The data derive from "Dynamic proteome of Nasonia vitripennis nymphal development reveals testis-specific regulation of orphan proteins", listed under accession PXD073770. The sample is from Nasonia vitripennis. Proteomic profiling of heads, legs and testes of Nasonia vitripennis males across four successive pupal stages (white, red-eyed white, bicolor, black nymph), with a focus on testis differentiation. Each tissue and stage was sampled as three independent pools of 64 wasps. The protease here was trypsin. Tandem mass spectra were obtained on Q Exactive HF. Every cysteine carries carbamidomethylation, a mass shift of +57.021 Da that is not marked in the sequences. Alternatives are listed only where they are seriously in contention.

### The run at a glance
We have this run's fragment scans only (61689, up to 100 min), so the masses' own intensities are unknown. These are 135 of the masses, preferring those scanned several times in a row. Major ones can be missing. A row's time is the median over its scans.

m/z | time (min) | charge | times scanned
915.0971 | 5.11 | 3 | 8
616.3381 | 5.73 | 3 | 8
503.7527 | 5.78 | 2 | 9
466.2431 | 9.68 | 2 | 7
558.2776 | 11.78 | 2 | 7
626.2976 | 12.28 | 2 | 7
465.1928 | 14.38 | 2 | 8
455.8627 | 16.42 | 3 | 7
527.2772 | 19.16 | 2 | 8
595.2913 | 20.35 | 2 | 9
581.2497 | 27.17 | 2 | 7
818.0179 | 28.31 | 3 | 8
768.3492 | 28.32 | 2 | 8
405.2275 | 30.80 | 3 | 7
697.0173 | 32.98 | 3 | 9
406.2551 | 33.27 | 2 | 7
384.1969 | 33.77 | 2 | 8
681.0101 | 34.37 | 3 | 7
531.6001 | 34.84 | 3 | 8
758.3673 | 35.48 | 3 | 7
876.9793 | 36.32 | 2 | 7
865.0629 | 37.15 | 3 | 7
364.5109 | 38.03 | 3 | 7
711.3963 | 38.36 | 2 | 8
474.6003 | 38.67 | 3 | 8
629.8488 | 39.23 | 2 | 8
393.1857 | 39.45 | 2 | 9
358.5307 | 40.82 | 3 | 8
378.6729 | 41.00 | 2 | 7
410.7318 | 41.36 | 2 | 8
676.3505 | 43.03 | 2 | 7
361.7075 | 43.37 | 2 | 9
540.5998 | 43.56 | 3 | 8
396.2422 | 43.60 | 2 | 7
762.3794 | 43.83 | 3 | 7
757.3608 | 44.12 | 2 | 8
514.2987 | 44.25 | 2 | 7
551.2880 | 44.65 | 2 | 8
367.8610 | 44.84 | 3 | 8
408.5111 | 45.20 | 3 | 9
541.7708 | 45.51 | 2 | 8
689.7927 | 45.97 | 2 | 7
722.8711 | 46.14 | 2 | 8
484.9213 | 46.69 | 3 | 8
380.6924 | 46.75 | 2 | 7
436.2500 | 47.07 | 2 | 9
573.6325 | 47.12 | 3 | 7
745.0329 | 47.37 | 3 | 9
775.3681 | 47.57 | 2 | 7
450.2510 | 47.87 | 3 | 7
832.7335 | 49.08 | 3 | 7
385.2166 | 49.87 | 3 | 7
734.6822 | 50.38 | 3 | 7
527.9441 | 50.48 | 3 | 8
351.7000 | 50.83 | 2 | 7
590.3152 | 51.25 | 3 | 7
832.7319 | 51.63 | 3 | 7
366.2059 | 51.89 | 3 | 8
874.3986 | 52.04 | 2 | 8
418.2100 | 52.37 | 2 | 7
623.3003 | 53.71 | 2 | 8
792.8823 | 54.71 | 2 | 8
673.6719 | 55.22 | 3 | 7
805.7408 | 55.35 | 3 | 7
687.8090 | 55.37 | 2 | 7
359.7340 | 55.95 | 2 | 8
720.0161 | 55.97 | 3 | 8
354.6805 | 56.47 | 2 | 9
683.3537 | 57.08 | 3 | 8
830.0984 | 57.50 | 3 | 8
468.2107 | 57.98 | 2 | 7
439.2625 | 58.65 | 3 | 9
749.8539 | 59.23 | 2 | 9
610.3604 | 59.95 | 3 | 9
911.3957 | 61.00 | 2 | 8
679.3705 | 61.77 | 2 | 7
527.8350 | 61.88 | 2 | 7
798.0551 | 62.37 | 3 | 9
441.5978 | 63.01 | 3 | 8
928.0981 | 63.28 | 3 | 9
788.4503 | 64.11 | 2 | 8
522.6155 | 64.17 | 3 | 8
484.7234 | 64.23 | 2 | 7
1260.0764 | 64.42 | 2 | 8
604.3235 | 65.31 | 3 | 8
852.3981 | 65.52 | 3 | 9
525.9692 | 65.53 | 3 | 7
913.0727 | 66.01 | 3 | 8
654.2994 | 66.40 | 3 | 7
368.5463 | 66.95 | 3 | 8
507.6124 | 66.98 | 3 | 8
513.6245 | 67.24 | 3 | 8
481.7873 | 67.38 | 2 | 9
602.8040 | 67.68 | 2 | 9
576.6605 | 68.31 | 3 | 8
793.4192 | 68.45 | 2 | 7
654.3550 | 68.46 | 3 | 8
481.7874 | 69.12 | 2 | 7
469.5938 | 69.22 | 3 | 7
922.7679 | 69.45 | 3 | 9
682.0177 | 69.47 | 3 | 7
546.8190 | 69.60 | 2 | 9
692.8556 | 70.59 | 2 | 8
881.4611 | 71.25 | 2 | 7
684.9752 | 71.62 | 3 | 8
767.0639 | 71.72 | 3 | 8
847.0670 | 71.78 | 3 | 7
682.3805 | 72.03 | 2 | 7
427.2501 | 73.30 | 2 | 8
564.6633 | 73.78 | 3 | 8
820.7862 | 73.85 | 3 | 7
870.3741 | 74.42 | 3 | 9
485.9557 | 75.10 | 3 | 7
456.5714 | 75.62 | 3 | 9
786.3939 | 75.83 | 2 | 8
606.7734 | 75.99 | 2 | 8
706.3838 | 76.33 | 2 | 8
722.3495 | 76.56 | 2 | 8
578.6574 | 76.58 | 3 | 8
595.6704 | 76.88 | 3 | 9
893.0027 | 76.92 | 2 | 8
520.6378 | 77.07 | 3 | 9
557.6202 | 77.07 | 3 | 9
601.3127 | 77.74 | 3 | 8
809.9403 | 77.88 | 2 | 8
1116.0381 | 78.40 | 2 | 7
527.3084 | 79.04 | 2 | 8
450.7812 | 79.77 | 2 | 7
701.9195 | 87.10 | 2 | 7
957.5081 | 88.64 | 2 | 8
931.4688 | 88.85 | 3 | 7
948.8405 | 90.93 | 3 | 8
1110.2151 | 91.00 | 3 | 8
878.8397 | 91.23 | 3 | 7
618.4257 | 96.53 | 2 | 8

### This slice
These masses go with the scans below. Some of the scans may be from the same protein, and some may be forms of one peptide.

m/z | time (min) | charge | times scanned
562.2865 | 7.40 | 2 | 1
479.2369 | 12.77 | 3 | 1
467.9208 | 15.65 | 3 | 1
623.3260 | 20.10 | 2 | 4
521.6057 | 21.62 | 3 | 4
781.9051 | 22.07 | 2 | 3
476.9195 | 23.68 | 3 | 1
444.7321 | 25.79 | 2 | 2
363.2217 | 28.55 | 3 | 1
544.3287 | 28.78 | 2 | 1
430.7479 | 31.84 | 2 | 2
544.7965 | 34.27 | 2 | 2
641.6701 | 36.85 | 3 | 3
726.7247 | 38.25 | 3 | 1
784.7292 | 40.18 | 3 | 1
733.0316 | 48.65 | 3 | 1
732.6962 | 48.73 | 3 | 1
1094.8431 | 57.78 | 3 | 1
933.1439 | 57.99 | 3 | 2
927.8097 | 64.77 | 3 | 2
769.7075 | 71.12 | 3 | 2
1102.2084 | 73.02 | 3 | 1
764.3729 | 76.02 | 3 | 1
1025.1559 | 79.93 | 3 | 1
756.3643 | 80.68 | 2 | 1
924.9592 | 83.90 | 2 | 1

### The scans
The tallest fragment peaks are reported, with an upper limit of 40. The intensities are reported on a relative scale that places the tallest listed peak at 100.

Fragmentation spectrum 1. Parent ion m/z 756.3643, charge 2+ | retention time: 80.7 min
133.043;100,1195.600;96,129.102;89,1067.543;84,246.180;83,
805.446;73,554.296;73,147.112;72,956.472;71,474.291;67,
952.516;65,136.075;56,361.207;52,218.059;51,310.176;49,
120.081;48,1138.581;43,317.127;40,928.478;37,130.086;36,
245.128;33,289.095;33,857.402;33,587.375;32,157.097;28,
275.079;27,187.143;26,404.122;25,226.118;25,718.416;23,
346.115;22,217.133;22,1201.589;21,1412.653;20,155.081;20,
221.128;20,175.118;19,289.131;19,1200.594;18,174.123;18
ID: VGCGADFSMILDVK [99%]
Source protein: Protein RCC2 homolog (100119107, A0A7M7QRQ6)
Peak assignments:
immonium C(cam)	133.043
y11	1195.600
a2	129.102
y9	1067.543
y2	246.180
y7	805.446
y1	147.112
y4	474.291
y8	952.516
y3	361.207
internal-GC	218.059
immonium F	120.081
y10	1138.581
b3	317.127
y1-17	130.086
internal-CGA	289.095
y5	587.375
b2	157.097
internal-GCG	275.079
internal-CGAD	404.122
y6	718.416
internal-GCGA	346.115
y13	1412.653
a3	289.131
Likely co-fragmented peptide: RDWWNVVPFYK/2 at m/z 755.39, with y2 310.176, y4 554.296, b6 857.402, b7 956.472, b9 1200.594

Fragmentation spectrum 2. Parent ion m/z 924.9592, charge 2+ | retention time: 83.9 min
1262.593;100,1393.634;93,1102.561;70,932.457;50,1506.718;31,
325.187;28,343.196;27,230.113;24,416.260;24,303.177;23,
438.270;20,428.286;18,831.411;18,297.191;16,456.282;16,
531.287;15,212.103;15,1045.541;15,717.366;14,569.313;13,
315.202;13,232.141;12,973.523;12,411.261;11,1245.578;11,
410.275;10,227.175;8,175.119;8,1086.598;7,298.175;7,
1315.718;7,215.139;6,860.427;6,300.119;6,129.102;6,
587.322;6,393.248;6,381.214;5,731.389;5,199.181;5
ID: AGTLLMCGLTNWDIAGR [99%]
Source protein: Protein RCC2 homolog (100119107, A0A7M7QRQ6)
Peak assignments:
y11	1262.593
y12	1393.634
y10	1102.561
y8	932.457
y13	1506.718
b4-18	325.187
b4	343.196
b3	230.113
y4	416.260
y3	303.177
b5-18	438.270
a5	428.286
y7	831.411
b5	456.282
y5	531.287
b3-18	212.103
y9	1045.541
y6	717.366
b6-18	569.313
a4	315.202
y2	232.141
y11-17	1245.578
internal-LL	227.175
y1	175.119
internal-TL	215.139
b6	587.322
internal-LL-28	199.181

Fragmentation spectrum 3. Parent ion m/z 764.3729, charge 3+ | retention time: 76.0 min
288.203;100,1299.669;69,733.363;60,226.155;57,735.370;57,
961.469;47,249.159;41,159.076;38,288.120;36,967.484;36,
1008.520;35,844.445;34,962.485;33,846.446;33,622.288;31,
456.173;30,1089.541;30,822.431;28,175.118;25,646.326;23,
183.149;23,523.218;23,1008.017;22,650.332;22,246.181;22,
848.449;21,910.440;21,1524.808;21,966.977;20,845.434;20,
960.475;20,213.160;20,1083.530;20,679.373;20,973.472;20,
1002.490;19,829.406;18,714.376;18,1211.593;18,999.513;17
ID: TGEANMYPKPIQDLSGWDIR [99%]
Source protein: Protein RCC2 homolog (100119107, A0A7M7QRQ6)
Peak assignments:
y2	288.203
y11	1299.669
y6	733.363
internal-PK	226.155
y8	961.469
b2	159.076
b3	288.120
y16(2+) M+1	967.484
y14(2+)	844.445
y7	846.446
b5-17	456.173
y9	1089.541
y1	175.118
y5	646.326
y11(2+)	650.332
y13	1524.808
y16(2+)	966.977
internal-PKPIQD	679.373
y17(2+)	1002.490
y7-17	829.406
y12(2+)	714.376

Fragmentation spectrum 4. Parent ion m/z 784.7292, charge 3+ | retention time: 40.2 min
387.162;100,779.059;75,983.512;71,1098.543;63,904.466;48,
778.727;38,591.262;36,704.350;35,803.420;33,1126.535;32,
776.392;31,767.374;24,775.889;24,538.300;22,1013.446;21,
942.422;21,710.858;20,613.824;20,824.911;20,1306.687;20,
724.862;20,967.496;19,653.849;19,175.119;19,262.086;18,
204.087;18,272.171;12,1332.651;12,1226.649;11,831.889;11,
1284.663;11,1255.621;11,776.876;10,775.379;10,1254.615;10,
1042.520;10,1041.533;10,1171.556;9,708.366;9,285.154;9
ID: RDDPTEVEALKGHTVIGAACGR [99%]
Source protein: Protein RCC2 homolog (100119107, A0A7M7QRQ6)
Peak assignments:
b3	387.162
parent-17(3+)	779.059
y19(2+)	983.512
y11	1098.543
y9	904.466
parent-18(3+)	778.727
y6	591.262
y7	704.350
y8	803.420
b10	1126.535
b9	1013.446
b8	942.422
y12(2+)	613.824
b15(2+)	824.911
b13(2+)	724.862
y1	175.119
y12	1226.649
b11 M+1	1255.621
b14(2+)	775.379
b11	1254.615
y10	1041.533

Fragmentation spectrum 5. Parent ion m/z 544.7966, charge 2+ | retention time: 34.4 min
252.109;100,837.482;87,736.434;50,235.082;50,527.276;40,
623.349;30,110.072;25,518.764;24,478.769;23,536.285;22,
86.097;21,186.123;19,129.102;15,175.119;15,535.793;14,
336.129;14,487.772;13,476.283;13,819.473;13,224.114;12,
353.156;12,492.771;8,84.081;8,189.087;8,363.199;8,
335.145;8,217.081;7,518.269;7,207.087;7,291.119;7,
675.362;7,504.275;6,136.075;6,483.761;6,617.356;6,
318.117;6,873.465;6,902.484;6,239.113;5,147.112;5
ID: NHTLFLTSR [99%]
Source protein: Protein RCC2 homolog (100119107, A0A7M7QRQ6)
Peak assignments:
b2	252.109
y7	837.482
y6	736.434
b2-17	235.082
y5	623.349
immonium H	110.072
y8-18(2+)	478.769
parent-17(2+)	536.285
immonium L/I	86.097
y1	175.119
parent-18(2+)	535.793
b3-17	336.129
y8(2+)	487.772
y4	476.283
y7-18	819.473
a2	224.114
b3	353.156
internal-TS	189.087
y3	363.199
b3-18	335.145
internal-HT	239.113

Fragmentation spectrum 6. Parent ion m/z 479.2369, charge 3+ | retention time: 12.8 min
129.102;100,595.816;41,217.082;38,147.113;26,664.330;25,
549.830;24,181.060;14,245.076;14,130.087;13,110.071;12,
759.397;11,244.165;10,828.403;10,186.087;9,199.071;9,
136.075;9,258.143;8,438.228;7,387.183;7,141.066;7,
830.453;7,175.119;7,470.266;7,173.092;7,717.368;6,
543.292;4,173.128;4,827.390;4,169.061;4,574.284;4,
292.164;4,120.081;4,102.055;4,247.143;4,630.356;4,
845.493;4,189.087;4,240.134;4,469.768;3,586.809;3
ID: DESEEEKAKIEK with an M+1 precursor [65%]
Source protein: Protein RCC2 homolog (100119107, A0A7M7QRQ6), if the peptide is right
Peak assignments:
y1-18	129.102
y10(2+)	595.816
a2	217.082
y1	147.113
b2	245.076
y1-17	130.087
y2-18	258.143
y9-18(2+)	543.292
immonium E	102.055
y7	845.493
y10-18(2+)	586.809

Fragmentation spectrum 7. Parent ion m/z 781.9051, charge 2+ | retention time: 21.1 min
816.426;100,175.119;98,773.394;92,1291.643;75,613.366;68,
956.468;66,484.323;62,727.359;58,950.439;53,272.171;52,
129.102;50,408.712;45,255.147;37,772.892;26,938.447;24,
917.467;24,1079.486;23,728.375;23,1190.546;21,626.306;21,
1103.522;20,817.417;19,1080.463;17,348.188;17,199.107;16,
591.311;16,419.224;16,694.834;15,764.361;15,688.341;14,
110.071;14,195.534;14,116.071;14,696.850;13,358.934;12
ID: LGHNEQRDELVPR [90%]
Source protein: Protein RCC2 homolog (100119107, A0A7M7QRQ6)
Peak assignments:
y1	175.119
parent-17(2+)	773.394
b11	1291.643
y5	613.366
y4	484.323
b8	950.439
y2	272.171
y2-17	255.147
parent-18(2+)	772.892
b9	1079.486
y11-17(2+)	688.341
immonium H	110.071
y11(2+)	696.850

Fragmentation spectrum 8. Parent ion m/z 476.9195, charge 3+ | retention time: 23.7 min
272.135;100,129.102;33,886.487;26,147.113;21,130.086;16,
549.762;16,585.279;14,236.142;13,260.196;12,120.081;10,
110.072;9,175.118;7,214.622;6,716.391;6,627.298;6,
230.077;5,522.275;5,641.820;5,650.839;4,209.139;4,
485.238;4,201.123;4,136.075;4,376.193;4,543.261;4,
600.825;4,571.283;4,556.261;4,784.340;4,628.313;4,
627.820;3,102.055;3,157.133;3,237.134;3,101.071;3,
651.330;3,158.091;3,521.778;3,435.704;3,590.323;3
ID: RRDDPTEVEALK [99%]
Source protein: Protein RCC2 homolog (100119107, A0A7M7QRQ6)
Peak assignments:
b4(2+)	272.135
y1-18	129.102
y8	886.487
y1	147.113
y1-17	130.086
b9(2+)	549.762
b10(2+)	585.279
y2	260.196
b3(2+)	214.622
internal-PTEVEA	627.298
b11(2+)	641.820
b8(2+)	485.238
b4	543.261
internal-PTEVE	556.261
y11-17(2+)	628.313
y11-18(2+)	627.820
immonium E	102.055
b7(2+)	435.704

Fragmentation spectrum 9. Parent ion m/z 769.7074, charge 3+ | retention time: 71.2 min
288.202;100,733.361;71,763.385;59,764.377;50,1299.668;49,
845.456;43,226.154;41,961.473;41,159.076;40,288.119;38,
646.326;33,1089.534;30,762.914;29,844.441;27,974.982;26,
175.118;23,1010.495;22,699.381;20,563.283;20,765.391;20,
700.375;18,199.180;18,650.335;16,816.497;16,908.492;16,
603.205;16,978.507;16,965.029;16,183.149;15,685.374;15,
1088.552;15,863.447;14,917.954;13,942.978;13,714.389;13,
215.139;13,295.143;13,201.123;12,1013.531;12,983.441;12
Relative to scan 3, this peptide measures about 16.00 Da heavier. Shared peaks include scan 3's y5, y6, y8, y9, y11, y11(2+), y12(2+) and y14(2+). Moved by the same mass, divided by the ion's charge: scan 3's y16(2+) to 974.982, y17(2+) to 1010.495.
ID: TGEANM(ox)YPKPIQDLSGWDIR [99%]
Source protein: Protein RCC2 homolog (100119107, A0A7M7QRQ6)
Peak assignments:
y2	288.202
y6	733.361
y11	1299.668
internal-PK	226.154
y8	961.473
b2	159.076
b3	288.119
y5	646.326
y9	1089.534
y13(2+)	762.914
y14(2+)	844.441
y16(2+)	974.982
y1	175.118
y17(2+)	1010.495
y11(2+)	650.335
b6-17	603.205
y17-64(2+)	978.507
y15(2+)	917.954
y16-64(2+)	942.978
y12(2+)	714.389
internal-LS	201.123

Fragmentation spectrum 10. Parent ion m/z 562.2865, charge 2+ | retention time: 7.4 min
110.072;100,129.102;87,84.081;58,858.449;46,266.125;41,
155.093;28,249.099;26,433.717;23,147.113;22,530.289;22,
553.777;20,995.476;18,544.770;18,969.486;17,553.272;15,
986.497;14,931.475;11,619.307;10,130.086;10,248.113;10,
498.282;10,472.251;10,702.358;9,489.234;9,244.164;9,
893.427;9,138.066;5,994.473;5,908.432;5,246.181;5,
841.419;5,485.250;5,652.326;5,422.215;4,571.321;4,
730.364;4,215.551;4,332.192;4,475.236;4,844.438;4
ID: KSSTTPM(ox)EVK [99%]
Source protein: Protein RCC2 homolog (100119107, A0A7M7QRQ6)
Peak assignments:
y1-18	129.102
immonium K-17	84.081
y1	147.113
parent-64(2+)	530.289
parent-17(2+)	553.777
y9	995.476
parent-18(2+)	553.272
y9-64	931.475
y5	619.307
y1-17	130.086
y6-18	702.358
b9(2+)	489.234
y8	908.432
y2	246.181
y8-64	844.438

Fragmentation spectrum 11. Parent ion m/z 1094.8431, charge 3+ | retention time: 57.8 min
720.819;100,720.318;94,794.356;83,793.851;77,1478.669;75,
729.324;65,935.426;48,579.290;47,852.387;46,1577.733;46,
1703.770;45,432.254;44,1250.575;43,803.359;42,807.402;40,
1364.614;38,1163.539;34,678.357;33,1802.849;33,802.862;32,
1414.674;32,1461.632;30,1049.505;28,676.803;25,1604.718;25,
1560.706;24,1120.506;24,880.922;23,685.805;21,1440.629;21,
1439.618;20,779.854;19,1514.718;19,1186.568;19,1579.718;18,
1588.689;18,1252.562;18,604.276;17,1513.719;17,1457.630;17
ID: none found

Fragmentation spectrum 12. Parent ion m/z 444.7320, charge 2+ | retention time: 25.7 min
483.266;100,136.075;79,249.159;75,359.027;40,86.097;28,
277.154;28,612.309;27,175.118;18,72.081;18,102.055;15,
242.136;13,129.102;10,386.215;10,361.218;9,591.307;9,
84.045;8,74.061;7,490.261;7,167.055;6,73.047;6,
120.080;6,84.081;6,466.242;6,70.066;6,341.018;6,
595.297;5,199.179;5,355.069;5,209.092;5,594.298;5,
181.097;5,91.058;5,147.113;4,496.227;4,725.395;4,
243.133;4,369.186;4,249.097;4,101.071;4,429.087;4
ID: YLEPPNR [99%]
Source protein: Protein RCC2 homolog (100119107, A0A7M7QRQ6)
Peak assignments:
y4	483.266
immonium Y	136.075
a2	249.159
immonium L/I	86.097
b2	277.154
y5	612.309
y1	175.118
immonium E	102.055
y4(2+)	242.136
y3	386.215
immonium E-18	84.045
y4-17	466.242
immonium P	70.066
y5-18	594.298
y6	725.395
internal-LE	243.133
y3-17	369.186

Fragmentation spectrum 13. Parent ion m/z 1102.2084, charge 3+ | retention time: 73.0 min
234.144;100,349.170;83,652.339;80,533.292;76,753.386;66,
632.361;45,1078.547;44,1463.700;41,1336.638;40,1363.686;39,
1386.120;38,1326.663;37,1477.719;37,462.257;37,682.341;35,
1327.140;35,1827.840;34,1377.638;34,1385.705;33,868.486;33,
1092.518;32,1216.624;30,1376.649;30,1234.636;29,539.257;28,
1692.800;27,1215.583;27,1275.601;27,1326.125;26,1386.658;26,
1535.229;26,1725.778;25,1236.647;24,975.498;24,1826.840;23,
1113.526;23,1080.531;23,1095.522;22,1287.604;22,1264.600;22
ID: TKDGHITPLDGVEITDFSCGYQHVVAIDSK with an M+2 precursor [99%]
Source protein: Protein RCC2 homolog (100119107, A0A7M7QRQ6)
Peak assignments:
y2	234.144
y3	349.170
b6	652.339
y5	533.292
b7	753.386
y6	632.361
b10	1078.547
y13	1463.700
b13	1363.686
b27(2+)	1477.719
y4	462.257
b13(2+)	682.341
b24-18(2+)	1327.140
y16 M+1	1827.840
y8	868.486
y11	1216.624
y12	1376.649
b12	1234.636
b5	539.257
y23(2+)	1275.601
y24(2+)	1326.125
b28(2+)	1535.229
y15	1725.778
y16	1826.840
parent-18(3+)	1095.522

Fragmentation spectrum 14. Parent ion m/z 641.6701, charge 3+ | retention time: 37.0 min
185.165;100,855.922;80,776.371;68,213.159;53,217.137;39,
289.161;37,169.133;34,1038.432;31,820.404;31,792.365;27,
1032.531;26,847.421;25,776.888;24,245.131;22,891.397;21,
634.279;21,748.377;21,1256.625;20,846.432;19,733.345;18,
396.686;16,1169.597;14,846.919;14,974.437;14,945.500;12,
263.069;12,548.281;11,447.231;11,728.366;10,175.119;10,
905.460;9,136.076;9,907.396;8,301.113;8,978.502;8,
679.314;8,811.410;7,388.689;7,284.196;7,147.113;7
ID: LVASGPAASHSVIVTEDNR [99%]
Source protein: Protein RCC2 homolog (100119107, A0A7M7QRQ6)
Peak assignments:
a2	185.165
y17(2+)	855.922
b2	213.159
y2	289.161
y16(2+)	820.404
y9	1032.531
y17-18(2+) M+1	847.421
y15(2+)	776.888
y5	634.279
y14(2+)	748.377
y11	1256.625
y7	846.432
y6	733.345
y10	1169.597
y17-18(2+)	846.919
y8	945.500
y1	175.119
y18(2+)	905.460
b11	978.502
b3	284.196

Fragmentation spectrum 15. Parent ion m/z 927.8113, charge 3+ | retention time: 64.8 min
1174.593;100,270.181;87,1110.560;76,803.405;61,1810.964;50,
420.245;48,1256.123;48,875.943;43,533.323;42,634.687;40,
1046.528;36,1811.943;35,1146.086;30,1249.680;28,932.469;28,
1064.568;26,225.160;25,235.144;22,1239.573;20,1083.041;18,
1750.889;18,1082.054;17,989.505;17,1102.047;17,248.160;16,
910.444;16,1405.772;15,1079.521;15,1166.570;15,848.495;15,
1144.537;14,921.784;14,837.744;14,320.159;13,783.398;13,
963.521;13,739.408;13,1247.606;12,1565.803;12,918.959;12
ID: GIVYGAGANNLGQCGVGKTDAMIITATK with an M+1 precursor [99%]
Source protein: Protein RCC2 homolog (100119107, A0A7M7QRQ6)
Peak assignments:
y24(2+)	1174.593
b3	270.181
y22(2+)	1110.560
b9	803.405
y4	420.245
y25(2+)	1256.123
y17(2+)	875.943
y5	533.323
y20(2+)	1046.528
y23(2+)	1146.086
y12	1249.680
y10	1064.568
y17	1750.889
y21(2+)	1082.054
y19(2+)	989.505
y22-17(2+)	1102.047
y2	248.160
y14	1405.772
y8	848.495
parent-17(3+)	921.784
y25(3+)	837.744
internal-VYG	320.159
y15(2+)	783.398
y9	963.521
y25-17(2+)	1247.606
y15	1565.803

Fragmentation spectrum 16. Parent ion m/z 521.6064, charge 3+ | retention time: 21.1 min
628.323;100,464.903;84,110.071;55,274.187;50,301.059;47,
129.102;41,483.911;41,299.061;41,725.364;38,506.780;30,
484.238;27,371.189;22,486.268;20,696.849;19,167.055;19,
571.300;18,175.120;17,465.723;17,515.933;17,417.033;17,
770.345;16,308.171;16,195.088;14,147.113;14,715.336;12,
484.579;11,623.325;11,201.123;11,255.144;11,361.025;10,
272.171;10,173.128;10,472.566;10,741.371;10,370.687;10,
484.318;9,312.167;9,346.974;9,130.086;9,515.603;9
The same neutral mass as scan 7, in a different charge state and at about the same time. Shared peaks include that scan's y1, y2, y4 and y11(2+).
ID: LGHNEQRDELVPR [99%]
Source protein: Protein RCC2 homolog (100119107, A0A7M7QRQ6)
Peak assignments:
y10(2+)	628.323
y11(3+)	464.903
immonium H	110.071
y12(3+)	483.911
y12(2+)	725.364
y8(2+)	506.780
y11(2+)	696.849
y9(2+)	571.300
y1	175.120
parent-17(3+)	515.933
b3	308.171
y2-17	255.144
y2	272.171
y4	484.318
parent-18(3+)	515.603

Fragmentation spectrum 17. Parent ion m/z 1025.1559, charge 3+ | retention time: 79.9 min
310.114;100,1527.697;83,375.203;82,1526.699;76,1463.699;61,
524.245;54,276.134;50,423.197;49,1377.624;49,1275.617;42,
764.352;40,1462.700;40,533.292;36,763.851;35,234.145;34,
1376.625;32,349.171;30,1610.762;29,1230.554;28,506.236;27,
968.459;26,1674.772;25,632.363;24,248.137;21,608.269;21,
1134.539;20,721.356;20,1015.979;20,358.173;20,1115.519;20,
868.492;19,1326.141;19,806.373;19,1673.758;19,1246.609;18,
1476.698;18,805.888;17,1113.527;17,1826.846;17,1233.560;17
ID: DGHITPLDGVEITDFSCGYQHVVAIDSK [90%]
Source protein: Protein RCC2 homolog (100119107, A0A7M7QRQ6)
Peak assignments:
b3	310.114
b14	1463.699
b5	524.245
b4	423.197
y23(2+)	1275.617
y5	533.292
y2	234.145
y3	349.171
b15	1610.762
b5-18	506.236
y6	632.363
b11	1134.539
y8	868.492
y24(2+)	1326.141
b15(2+)	805.888
y16	1826.846
Likely co-fragmented peptide: QFVFPGTCNYILAQDM(ox)K/2 at m/z 1024.49, with b2 276.134, b3 375.203, y5 608.269, y6 721.356, y13 1526.699, y14 1673.758

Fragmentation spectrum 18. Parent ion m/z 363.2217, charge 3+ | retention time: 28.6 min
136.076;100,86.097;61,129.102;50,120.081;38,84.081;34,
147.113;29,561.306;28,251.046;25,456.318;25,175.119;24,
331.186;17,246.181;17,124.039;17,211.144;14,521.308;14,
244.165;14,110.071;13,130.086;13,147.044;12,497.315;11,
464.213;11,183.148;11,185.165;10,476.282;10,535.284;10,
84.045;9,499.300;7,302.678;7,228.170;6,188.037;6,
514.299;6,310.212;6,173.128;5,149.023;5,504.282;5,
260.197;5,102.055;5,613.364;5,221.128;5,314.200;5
ID: VKYSGPPIVK [99%]
Source protein: Protein RCC2 homolog (100119107, A0A7M7QRQ6)
Peak assignments:
immonium Y	136.076
immonium L/I	86.097
y1-18	129.102
immonium K-17	84.081
y1	147.113
y4	456.318
y2	246.181
b2-17	211.144
y1-17	130.086
b5	535.284
b2	228.170
internal-PIV	310.212

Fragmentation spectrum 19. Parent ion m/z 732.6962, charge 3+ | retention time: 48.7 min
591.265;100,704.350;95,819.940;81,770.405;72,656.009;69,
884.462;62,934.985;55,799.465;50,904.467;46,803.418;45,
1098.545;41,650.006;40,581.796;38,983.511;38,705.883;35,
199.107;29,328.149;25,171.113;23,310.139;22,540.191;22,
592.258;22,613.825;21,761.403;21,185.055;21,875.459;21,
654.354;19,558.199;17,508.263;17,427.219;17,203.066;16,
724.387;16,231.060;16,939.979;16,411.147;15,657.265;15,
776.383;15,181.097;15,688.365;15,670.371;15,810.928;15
Against scan 4, this peptide measures about 156.10 Da lighter. Recurring here: scan 4's y6, y7, y8, y9, y12(2+) and y19(2+). Shifted by that mass: that scan's b3 to 231.060 (b2 here).
ID: DDPTEVEALKGHTVIGAACGR [99%]
Source protein: Protein RCC2 homolog (100119107, A0A7M7QRQ6)
Peak assignments:
y6	591.265
y7	704.350
y16(2+)	819.940
y15(2+)	770.405
y19(3+)	656.009
y17(2+)	884.462
y18(2+)	934.985
y9	904.467
y8	803.418
parent(2+)	1098.545
y19(2+)	983.511
y14(2+)	705.883
internal-PT	199.107
internal-PTE	328.149
internal-IG	171.113
internal-PTE-18	310.139
b5-18	540.191
y12(2+)	613.825
y15-18(2+)	761.403
y17-18(2+)	875.459
b5	558.199
internal-PTEV	427.219
a2	203.066
b2	231.060
b4-18	411.147
b6	657.265
internal-PT-18	181.097
y13(2+)	670.371
y16-18(2+)	810.928

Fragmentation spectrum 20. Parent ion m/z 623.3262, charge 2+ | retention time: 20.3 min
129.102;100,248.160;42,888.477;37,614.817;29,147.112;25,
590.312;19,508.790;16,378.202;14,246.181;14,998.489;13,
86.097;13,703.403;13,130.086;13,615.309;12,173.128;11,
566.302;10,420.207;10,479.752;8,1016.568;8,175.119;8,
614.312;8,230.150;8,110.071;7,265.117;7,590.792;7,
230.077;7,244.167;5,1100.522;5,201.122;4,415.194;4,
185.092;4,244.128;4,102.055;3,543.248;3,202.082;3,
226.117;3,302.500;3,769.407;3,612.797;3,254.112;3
ID: NDKGQLGLGDTK [99%]
Source protein: Protein RCC2 homolog (100119107, A0A7M7QRQ6)
Peak assignments:
y1-18	129.102
y2	248.160
y9	888.477
parent-17(2+)	614.817
y1	147.112
y6	590.312
y10(2+)	508.790
b10	998.489
immonium L/I	86.097
y7	703.403
y1-17	130.086
y11(2+)	566.302
y4	420.207
y10	1016.568
y2-18	230.150
b2	230.077
b4	415.194
internal-DK	244.128
b5	543.248
a2	202.082

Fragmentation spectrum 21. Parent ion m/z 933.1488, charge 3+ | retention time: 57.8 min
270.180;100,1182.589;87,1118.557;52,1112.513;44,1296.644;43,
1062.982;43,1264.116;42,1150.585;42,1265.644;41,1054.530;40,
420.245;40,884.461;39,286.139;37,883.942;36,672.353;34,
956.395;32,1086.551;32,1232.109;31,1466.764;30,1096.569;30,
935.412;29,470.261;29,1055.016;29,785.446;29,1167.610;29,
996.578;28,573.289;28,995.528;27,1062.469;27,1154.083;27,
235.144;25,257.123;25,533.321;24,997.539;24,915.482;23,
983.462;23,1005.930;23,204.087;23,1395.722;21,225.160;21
ID: GIVYGAGANNLGQCGVGKTDAM(ox)IITATK with an M+1 precursor [90%]
Source protein: Protein RCC2 homolog (100119107, A0A7M7QRQ6)
Peak assignments:
b3	270.180
y24(2+)	1182.589
y22(2+)	1118.557
y25(2+)	1264.116
y24-64(2+)	1150.585
y20(2+)	1054.530
y4	420.245
y17(2+)	883.942
y22-64(2+)	1086.551
y23(2+)	1154.083
internal-GAGA	257.123
y5	533.321

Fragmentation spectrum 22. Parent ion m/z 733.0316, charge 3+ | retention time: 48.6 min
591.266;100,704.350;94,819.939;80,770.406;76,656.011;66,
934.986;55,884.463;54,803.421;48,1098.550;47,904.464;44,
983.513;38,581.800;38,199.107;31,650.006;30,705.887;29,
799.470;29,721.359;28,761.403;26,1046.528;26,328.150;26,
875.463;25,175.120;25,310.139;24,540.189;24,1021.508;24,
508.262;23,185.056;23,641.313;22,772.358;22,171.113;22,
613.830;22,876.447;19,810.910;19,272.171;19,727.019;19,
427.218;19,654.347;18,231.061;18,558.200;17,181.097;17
ID: DDPTEVEALKGHTVIGAACGR with an M+1 precursor [99%]
Source protein: Protein RCC2 homolog (100119107, A0A7M7QRQ6)
Peak assignments:
y6	591.266
y7	704.350
y16(2+)	819.939
y15(2+)	770.406
y19(3+)	656.011
y18(2+)	934.986
y17(2+)	884.463
y8	803.421
y9	904.464
y19(2+)	983.513
internal-PT	199.107
y14(2+)	705.887
y15-18(2+)	761.403
internal-PTE	328.150
y17-18(2+)	875.463
y1	175.120
internal-PTE-18	310.139
b5-18	540.189
internal-IG	171.113
y12(2+)	613.830
parent-17(3+)	727.019
internal-PTEV	427.218
b2	231.061
b5	558.200
internal-PT-18	181.097

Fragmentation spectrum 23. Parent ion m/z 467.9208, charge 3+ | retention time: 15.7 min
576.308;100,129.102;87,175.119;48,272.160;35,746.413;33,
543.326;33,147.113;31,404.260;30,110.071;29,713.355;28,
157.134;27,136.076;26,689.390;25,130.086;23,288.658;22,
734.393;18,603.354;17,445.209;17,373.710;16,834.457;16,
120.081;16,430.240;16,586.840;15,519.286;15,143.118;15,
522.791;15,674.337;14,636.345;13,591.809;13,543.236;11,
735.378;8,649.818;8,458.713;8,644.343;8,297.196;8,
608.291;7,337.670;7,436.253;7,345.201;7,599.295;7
Compared with scan 20, this peptide measures about 156.10 Da heavier. Shifted by that mass, divided by the ion's charge: that scan's y2 to 404.260 (y3 here), y4 to 576.308 (y5 here), y6 to 746.413 (y7 here), y10(2+) to 586.840 (y11(2+) here).
ID: NDKGQLGLGDTKR [99%]
Source protein: Protein RCC2 homolog (100119107, A0A7M7QRQ6)
Peak assignments:
y5	576.308
y1	175.119
y7	746.413
y3	404.260
b7	713.355
y6	689.390
y5(2+)	288.658
y7(2+)	373.710
y11(2+)	586.840
y4	519.286
y10(2+)	522.791
y6(2+)	345.201

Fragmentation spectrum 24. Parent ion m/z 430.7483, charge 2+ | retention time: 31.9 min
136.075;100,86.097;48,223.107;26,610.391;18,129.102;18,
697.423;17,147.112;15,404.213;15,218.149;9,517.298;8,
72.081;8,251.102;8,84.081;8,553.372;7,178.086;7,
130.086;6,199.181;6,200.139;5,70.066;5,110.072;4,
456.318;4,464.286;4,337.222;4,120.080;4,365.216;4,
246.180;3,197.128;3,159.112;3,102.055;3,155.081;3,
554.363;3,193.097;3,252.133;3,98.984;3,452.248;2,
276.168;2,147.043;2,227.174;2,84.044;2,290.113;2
Compared with scan 18, the neutral mass is about 227.16 Da lighter. Recurring here: scan 18's y1, y2 and y4.
ID: YSGPPIVK [99%]
Source protein: Protein RCC2 homolog (100119107, A0A7M7QRQ6)
Peak assignments:
immonium Y	136.075
immonium L/I	86.097
a2	223.107
y6	610.391
y1-18	129.102
y7	697.423
y1	147.112
immonium V	72.081
b2	251.102
immonium K-17	84.081
y5	553.372
y1-17	130.086
immonium P	70.066
y4	456.318
internal-GPPI	365.216
y2	246.180
internal-GP	155.081
internal-GPP	252.133
b3-18	290.113

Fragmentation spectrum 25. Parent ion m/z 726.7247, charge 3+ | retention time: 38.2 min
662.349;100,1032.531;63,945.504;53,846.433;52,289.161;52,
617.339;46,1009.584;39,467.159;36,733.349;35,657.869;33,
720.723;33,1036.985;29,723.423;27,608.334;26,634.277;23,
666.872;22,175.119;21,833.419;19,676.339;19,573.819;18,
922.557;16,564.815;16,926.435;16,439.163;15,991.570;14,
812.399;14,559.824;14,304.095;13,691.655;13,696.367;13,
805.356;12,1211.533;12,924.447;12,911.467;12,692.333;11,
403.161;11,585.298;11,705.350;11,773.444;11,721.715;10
Relative to scan 14, the neutral mass is about 255.16 Da heavier. The peaks in common include scan 14's y1, y2, y5, y6, y7, y8 and y9.
ID: VRLVASGPAASHSVIVTEDNR [90%]
Source protein: Protein RCC2 homolog (100119107, A0A7M7QRQ6)
Peak assignments:
y9	1032.531
y8	945.504
y7	846.433
y2	289.161
b13(2+)	617.339
b11	1009.584
y6	733.349
b14-18(2+)	657.869
parent-18(3+)	720.723
b15(2+)	723.423
b13-18(2+)	608.334
y5	634.277
b14(2+)	666.872
y1	175.119
b12(2+)	573.819
b10	922.557
b12-18(2+)	564.815
b11-18	991.570
y10(2+)	585.298

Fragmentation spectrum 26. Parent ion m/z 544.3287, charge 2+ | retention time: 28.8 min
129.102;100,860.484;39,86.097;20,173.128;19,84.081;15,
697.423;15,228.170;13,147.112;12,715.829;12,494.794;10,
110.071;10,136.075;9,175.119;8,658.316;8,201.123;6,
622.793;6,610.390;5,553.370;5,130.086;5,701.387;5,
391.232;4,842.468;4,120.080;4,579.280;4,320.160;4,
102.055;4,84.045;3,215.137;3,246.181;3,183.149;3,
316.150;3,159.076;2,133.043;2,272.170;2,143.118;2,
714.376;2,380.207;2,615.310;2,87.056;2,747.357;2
The same neutral mass as scan 18, in a different charge state and at about the same time. Recurring here: that scan's b2, y1 and y2.
ID: VKYSGPPIVK [99%]
Source protein: Protein RCC2 homolog (100119107, A0A7M7QRQ6)
Peak assignments:
y1-18	129.102
y8	860.484
immonium L/I	86.097
immonium K-17	84.081
y7	697.423
b2	228.170
y1	147.112
y9(2+)	494.794
immonium Y	136.075
y6	610.390
y5	553.370
y1-17	130.086
b3	391.232
b8	842.468
y2	246.181
b6-17	615.310

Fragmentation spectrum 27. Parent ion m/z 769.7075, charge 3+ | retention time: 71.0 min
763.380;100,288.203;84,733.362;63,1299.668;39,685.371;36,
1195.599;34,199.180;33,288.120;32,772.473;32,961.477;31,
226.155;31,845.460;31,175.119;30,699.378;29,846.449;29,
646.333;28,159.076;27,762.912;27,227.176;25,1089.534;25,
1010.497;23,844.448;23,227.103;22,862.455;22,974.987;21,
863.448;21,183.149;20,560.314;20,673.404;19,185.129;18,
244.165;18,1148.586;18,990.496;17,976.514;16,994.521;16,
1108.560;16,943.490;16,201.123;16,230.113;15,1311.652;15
The same precursor as scan 9 and at about the same time. Shared peaks include scan 9's y6, y8, y9, y11, y13(2+), y14(2+), y16(2+) and y17(2+).
ID: TGEANM(ox)YPKPIQDLSGWDIR [99%]
Source protein: Protein RCC2 homolog (100119107, A0A7M7QRQ6)
Peak assignments:
y2	288.203
y6	733.362
y11	1299.668
b3	288.120
y8	961.477
internal-PK	226.155
y1	175.119
y7	846.449
y5	646.333
b2	159.076
y13(2+)	762.912
y9	1089.534
y17(2+)	1010.497
y14(2+)	844.448
y16(2+)	974.987
internal-LS	201.123
Likely co-fragmented peptide: AASLSNTEDLFLTR/2 at m/z 769.40, with b3 230.113, y8 994.521, y9 1108.560, y10 1195.599

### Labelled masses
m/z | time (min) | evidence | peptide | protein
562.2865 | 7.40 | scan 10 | KSSTTPM(ox)EVK | Protein RCC2 homolog (A0A7M7QRQ6)
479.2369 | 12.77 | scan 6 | DESEEEKAKIEK with an M+1 precursor (uncertain) | Protein RCC2 homolog (A0A7M7QRQ6), if the peptide is right
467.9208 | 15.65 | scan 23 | NDKGQLGLGDTKR | Protein RCC2 homolog (A0A7M7QRQ6)
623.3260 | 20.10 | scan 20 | NDKGQLGLGDTK | Protein RCC2 homolog (A0A7M7QRQ6)
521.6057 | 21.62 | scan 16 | LGHNEQRDELVPR | Protein RCC2 homolog (A0A7M7QRQ6)
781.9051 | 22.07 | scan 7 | LGHNEQRDELVPR | Protein RCC2 homolog (A0A7M7QRQ6)
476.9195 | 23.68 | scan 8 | RRDDPTEVEALK | Protein RCC2 homolog (A0A7M7QRQ6)
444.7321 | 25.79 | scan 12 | YLEPPNR | Protein RCC2 homolog (A0A7M7QRQ6)
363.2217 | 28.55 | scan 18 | VKYSGPPIVK | Protein RCC2 homolog (A0A7M7QRQ6)
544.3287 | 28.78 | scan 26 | VKYSGPPIVK | Protein RCC2 homolog (A0A7M7QRQ6)
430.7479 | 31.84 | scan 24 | YSGPPIVK | Protein RCC2 homolog (A0A7M7QRQ6)
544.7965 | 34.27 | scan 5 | NHTLFLTSR | Protein RCC2 homolog (A0A7M7QRQ6)
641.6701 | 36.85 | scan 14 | LVASGPAASHSVIVTEDNR | Protein RCC2 homolog (A0A7M7QRQ6)
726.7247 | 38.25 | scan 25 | VRLVASGPAASHSVIVTEDNR | Protein RCC2 homolog (A0A7M7QRQ6)
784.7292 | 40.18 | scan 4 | RDDPTEVEALKGHTVIGAACGR | Protein RCC2 homolog (A0A7M7QRQ6)
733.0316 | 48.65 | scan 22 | DDPTEVEALKGHTVIGAACGR with an M+1 precursor | Protein RCC2 homolog (A0A7M7QRQ6)
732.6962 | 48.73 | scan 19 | DDPTEVEALKGHTVIGAACGR | Protein RCC2 homolog (A0A7M7QRQ6)
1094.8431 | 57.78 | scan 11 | unlabelled | -
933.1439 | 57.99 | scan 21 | GIVYGAGANNLGQCGVGKTDAM(ox)IITATK with an M+1 precursor | Protein RCC2 homolog (A0A7M7QRQ6)
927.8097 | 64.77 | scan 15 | GIVYGAGANNLGQCGVGKTDAMIITATK with an M+1 precursor | Protein RCC2 homolog (A0A7M7QRQ6)
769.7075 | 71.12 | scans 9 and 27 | TGEANM(ox)YPKPIQDLSGWDIR | Protein RCC2 homolog (A0A7M7QRQ6)
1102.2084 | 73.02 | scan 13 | TKDGHITPLDGVEITDFSCGYQHVVAIDSK with an M+2 precursor | Protein RCC2 homolog (A0A7M7QRQ6)
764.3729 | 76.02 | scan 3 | TGEANMYPKPIQDLSGWDIR | Protein RCC2 homolog (A0A7M7QRQ6)
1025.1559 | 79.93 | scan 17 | DGHITPLDGVEITDFSCGYQHVVAIDSK | Protein RCC2 homolog (A0A7M7QRQ6)
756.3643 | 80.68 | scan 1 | VGCGADFSMILDVK | Protein RCC2 homolog (A0A7M7QRQ6)
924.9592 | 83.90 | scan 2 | AGTLLMCGLTNWDIAGR | Protein RCC2 homolog (A0A7M7QRQ6)

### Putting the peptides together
- Scans 1, 2, 3, 4, 5, 7, 8, 9, 10, 12, 13, 14, 15, 16, 17, 18, 19, 20, 21, 22, 23, 24, 25, 26 and 27: 19 peptides of Protein RCC2 homolog (100119107, A0A7M7QRQ6). These scans cover residues 73-89, 118-138, 145-240, 287-316, 330-342, 346-352, 382-401 and 437-446 of its 486 residues. Scan 6 may belong here too.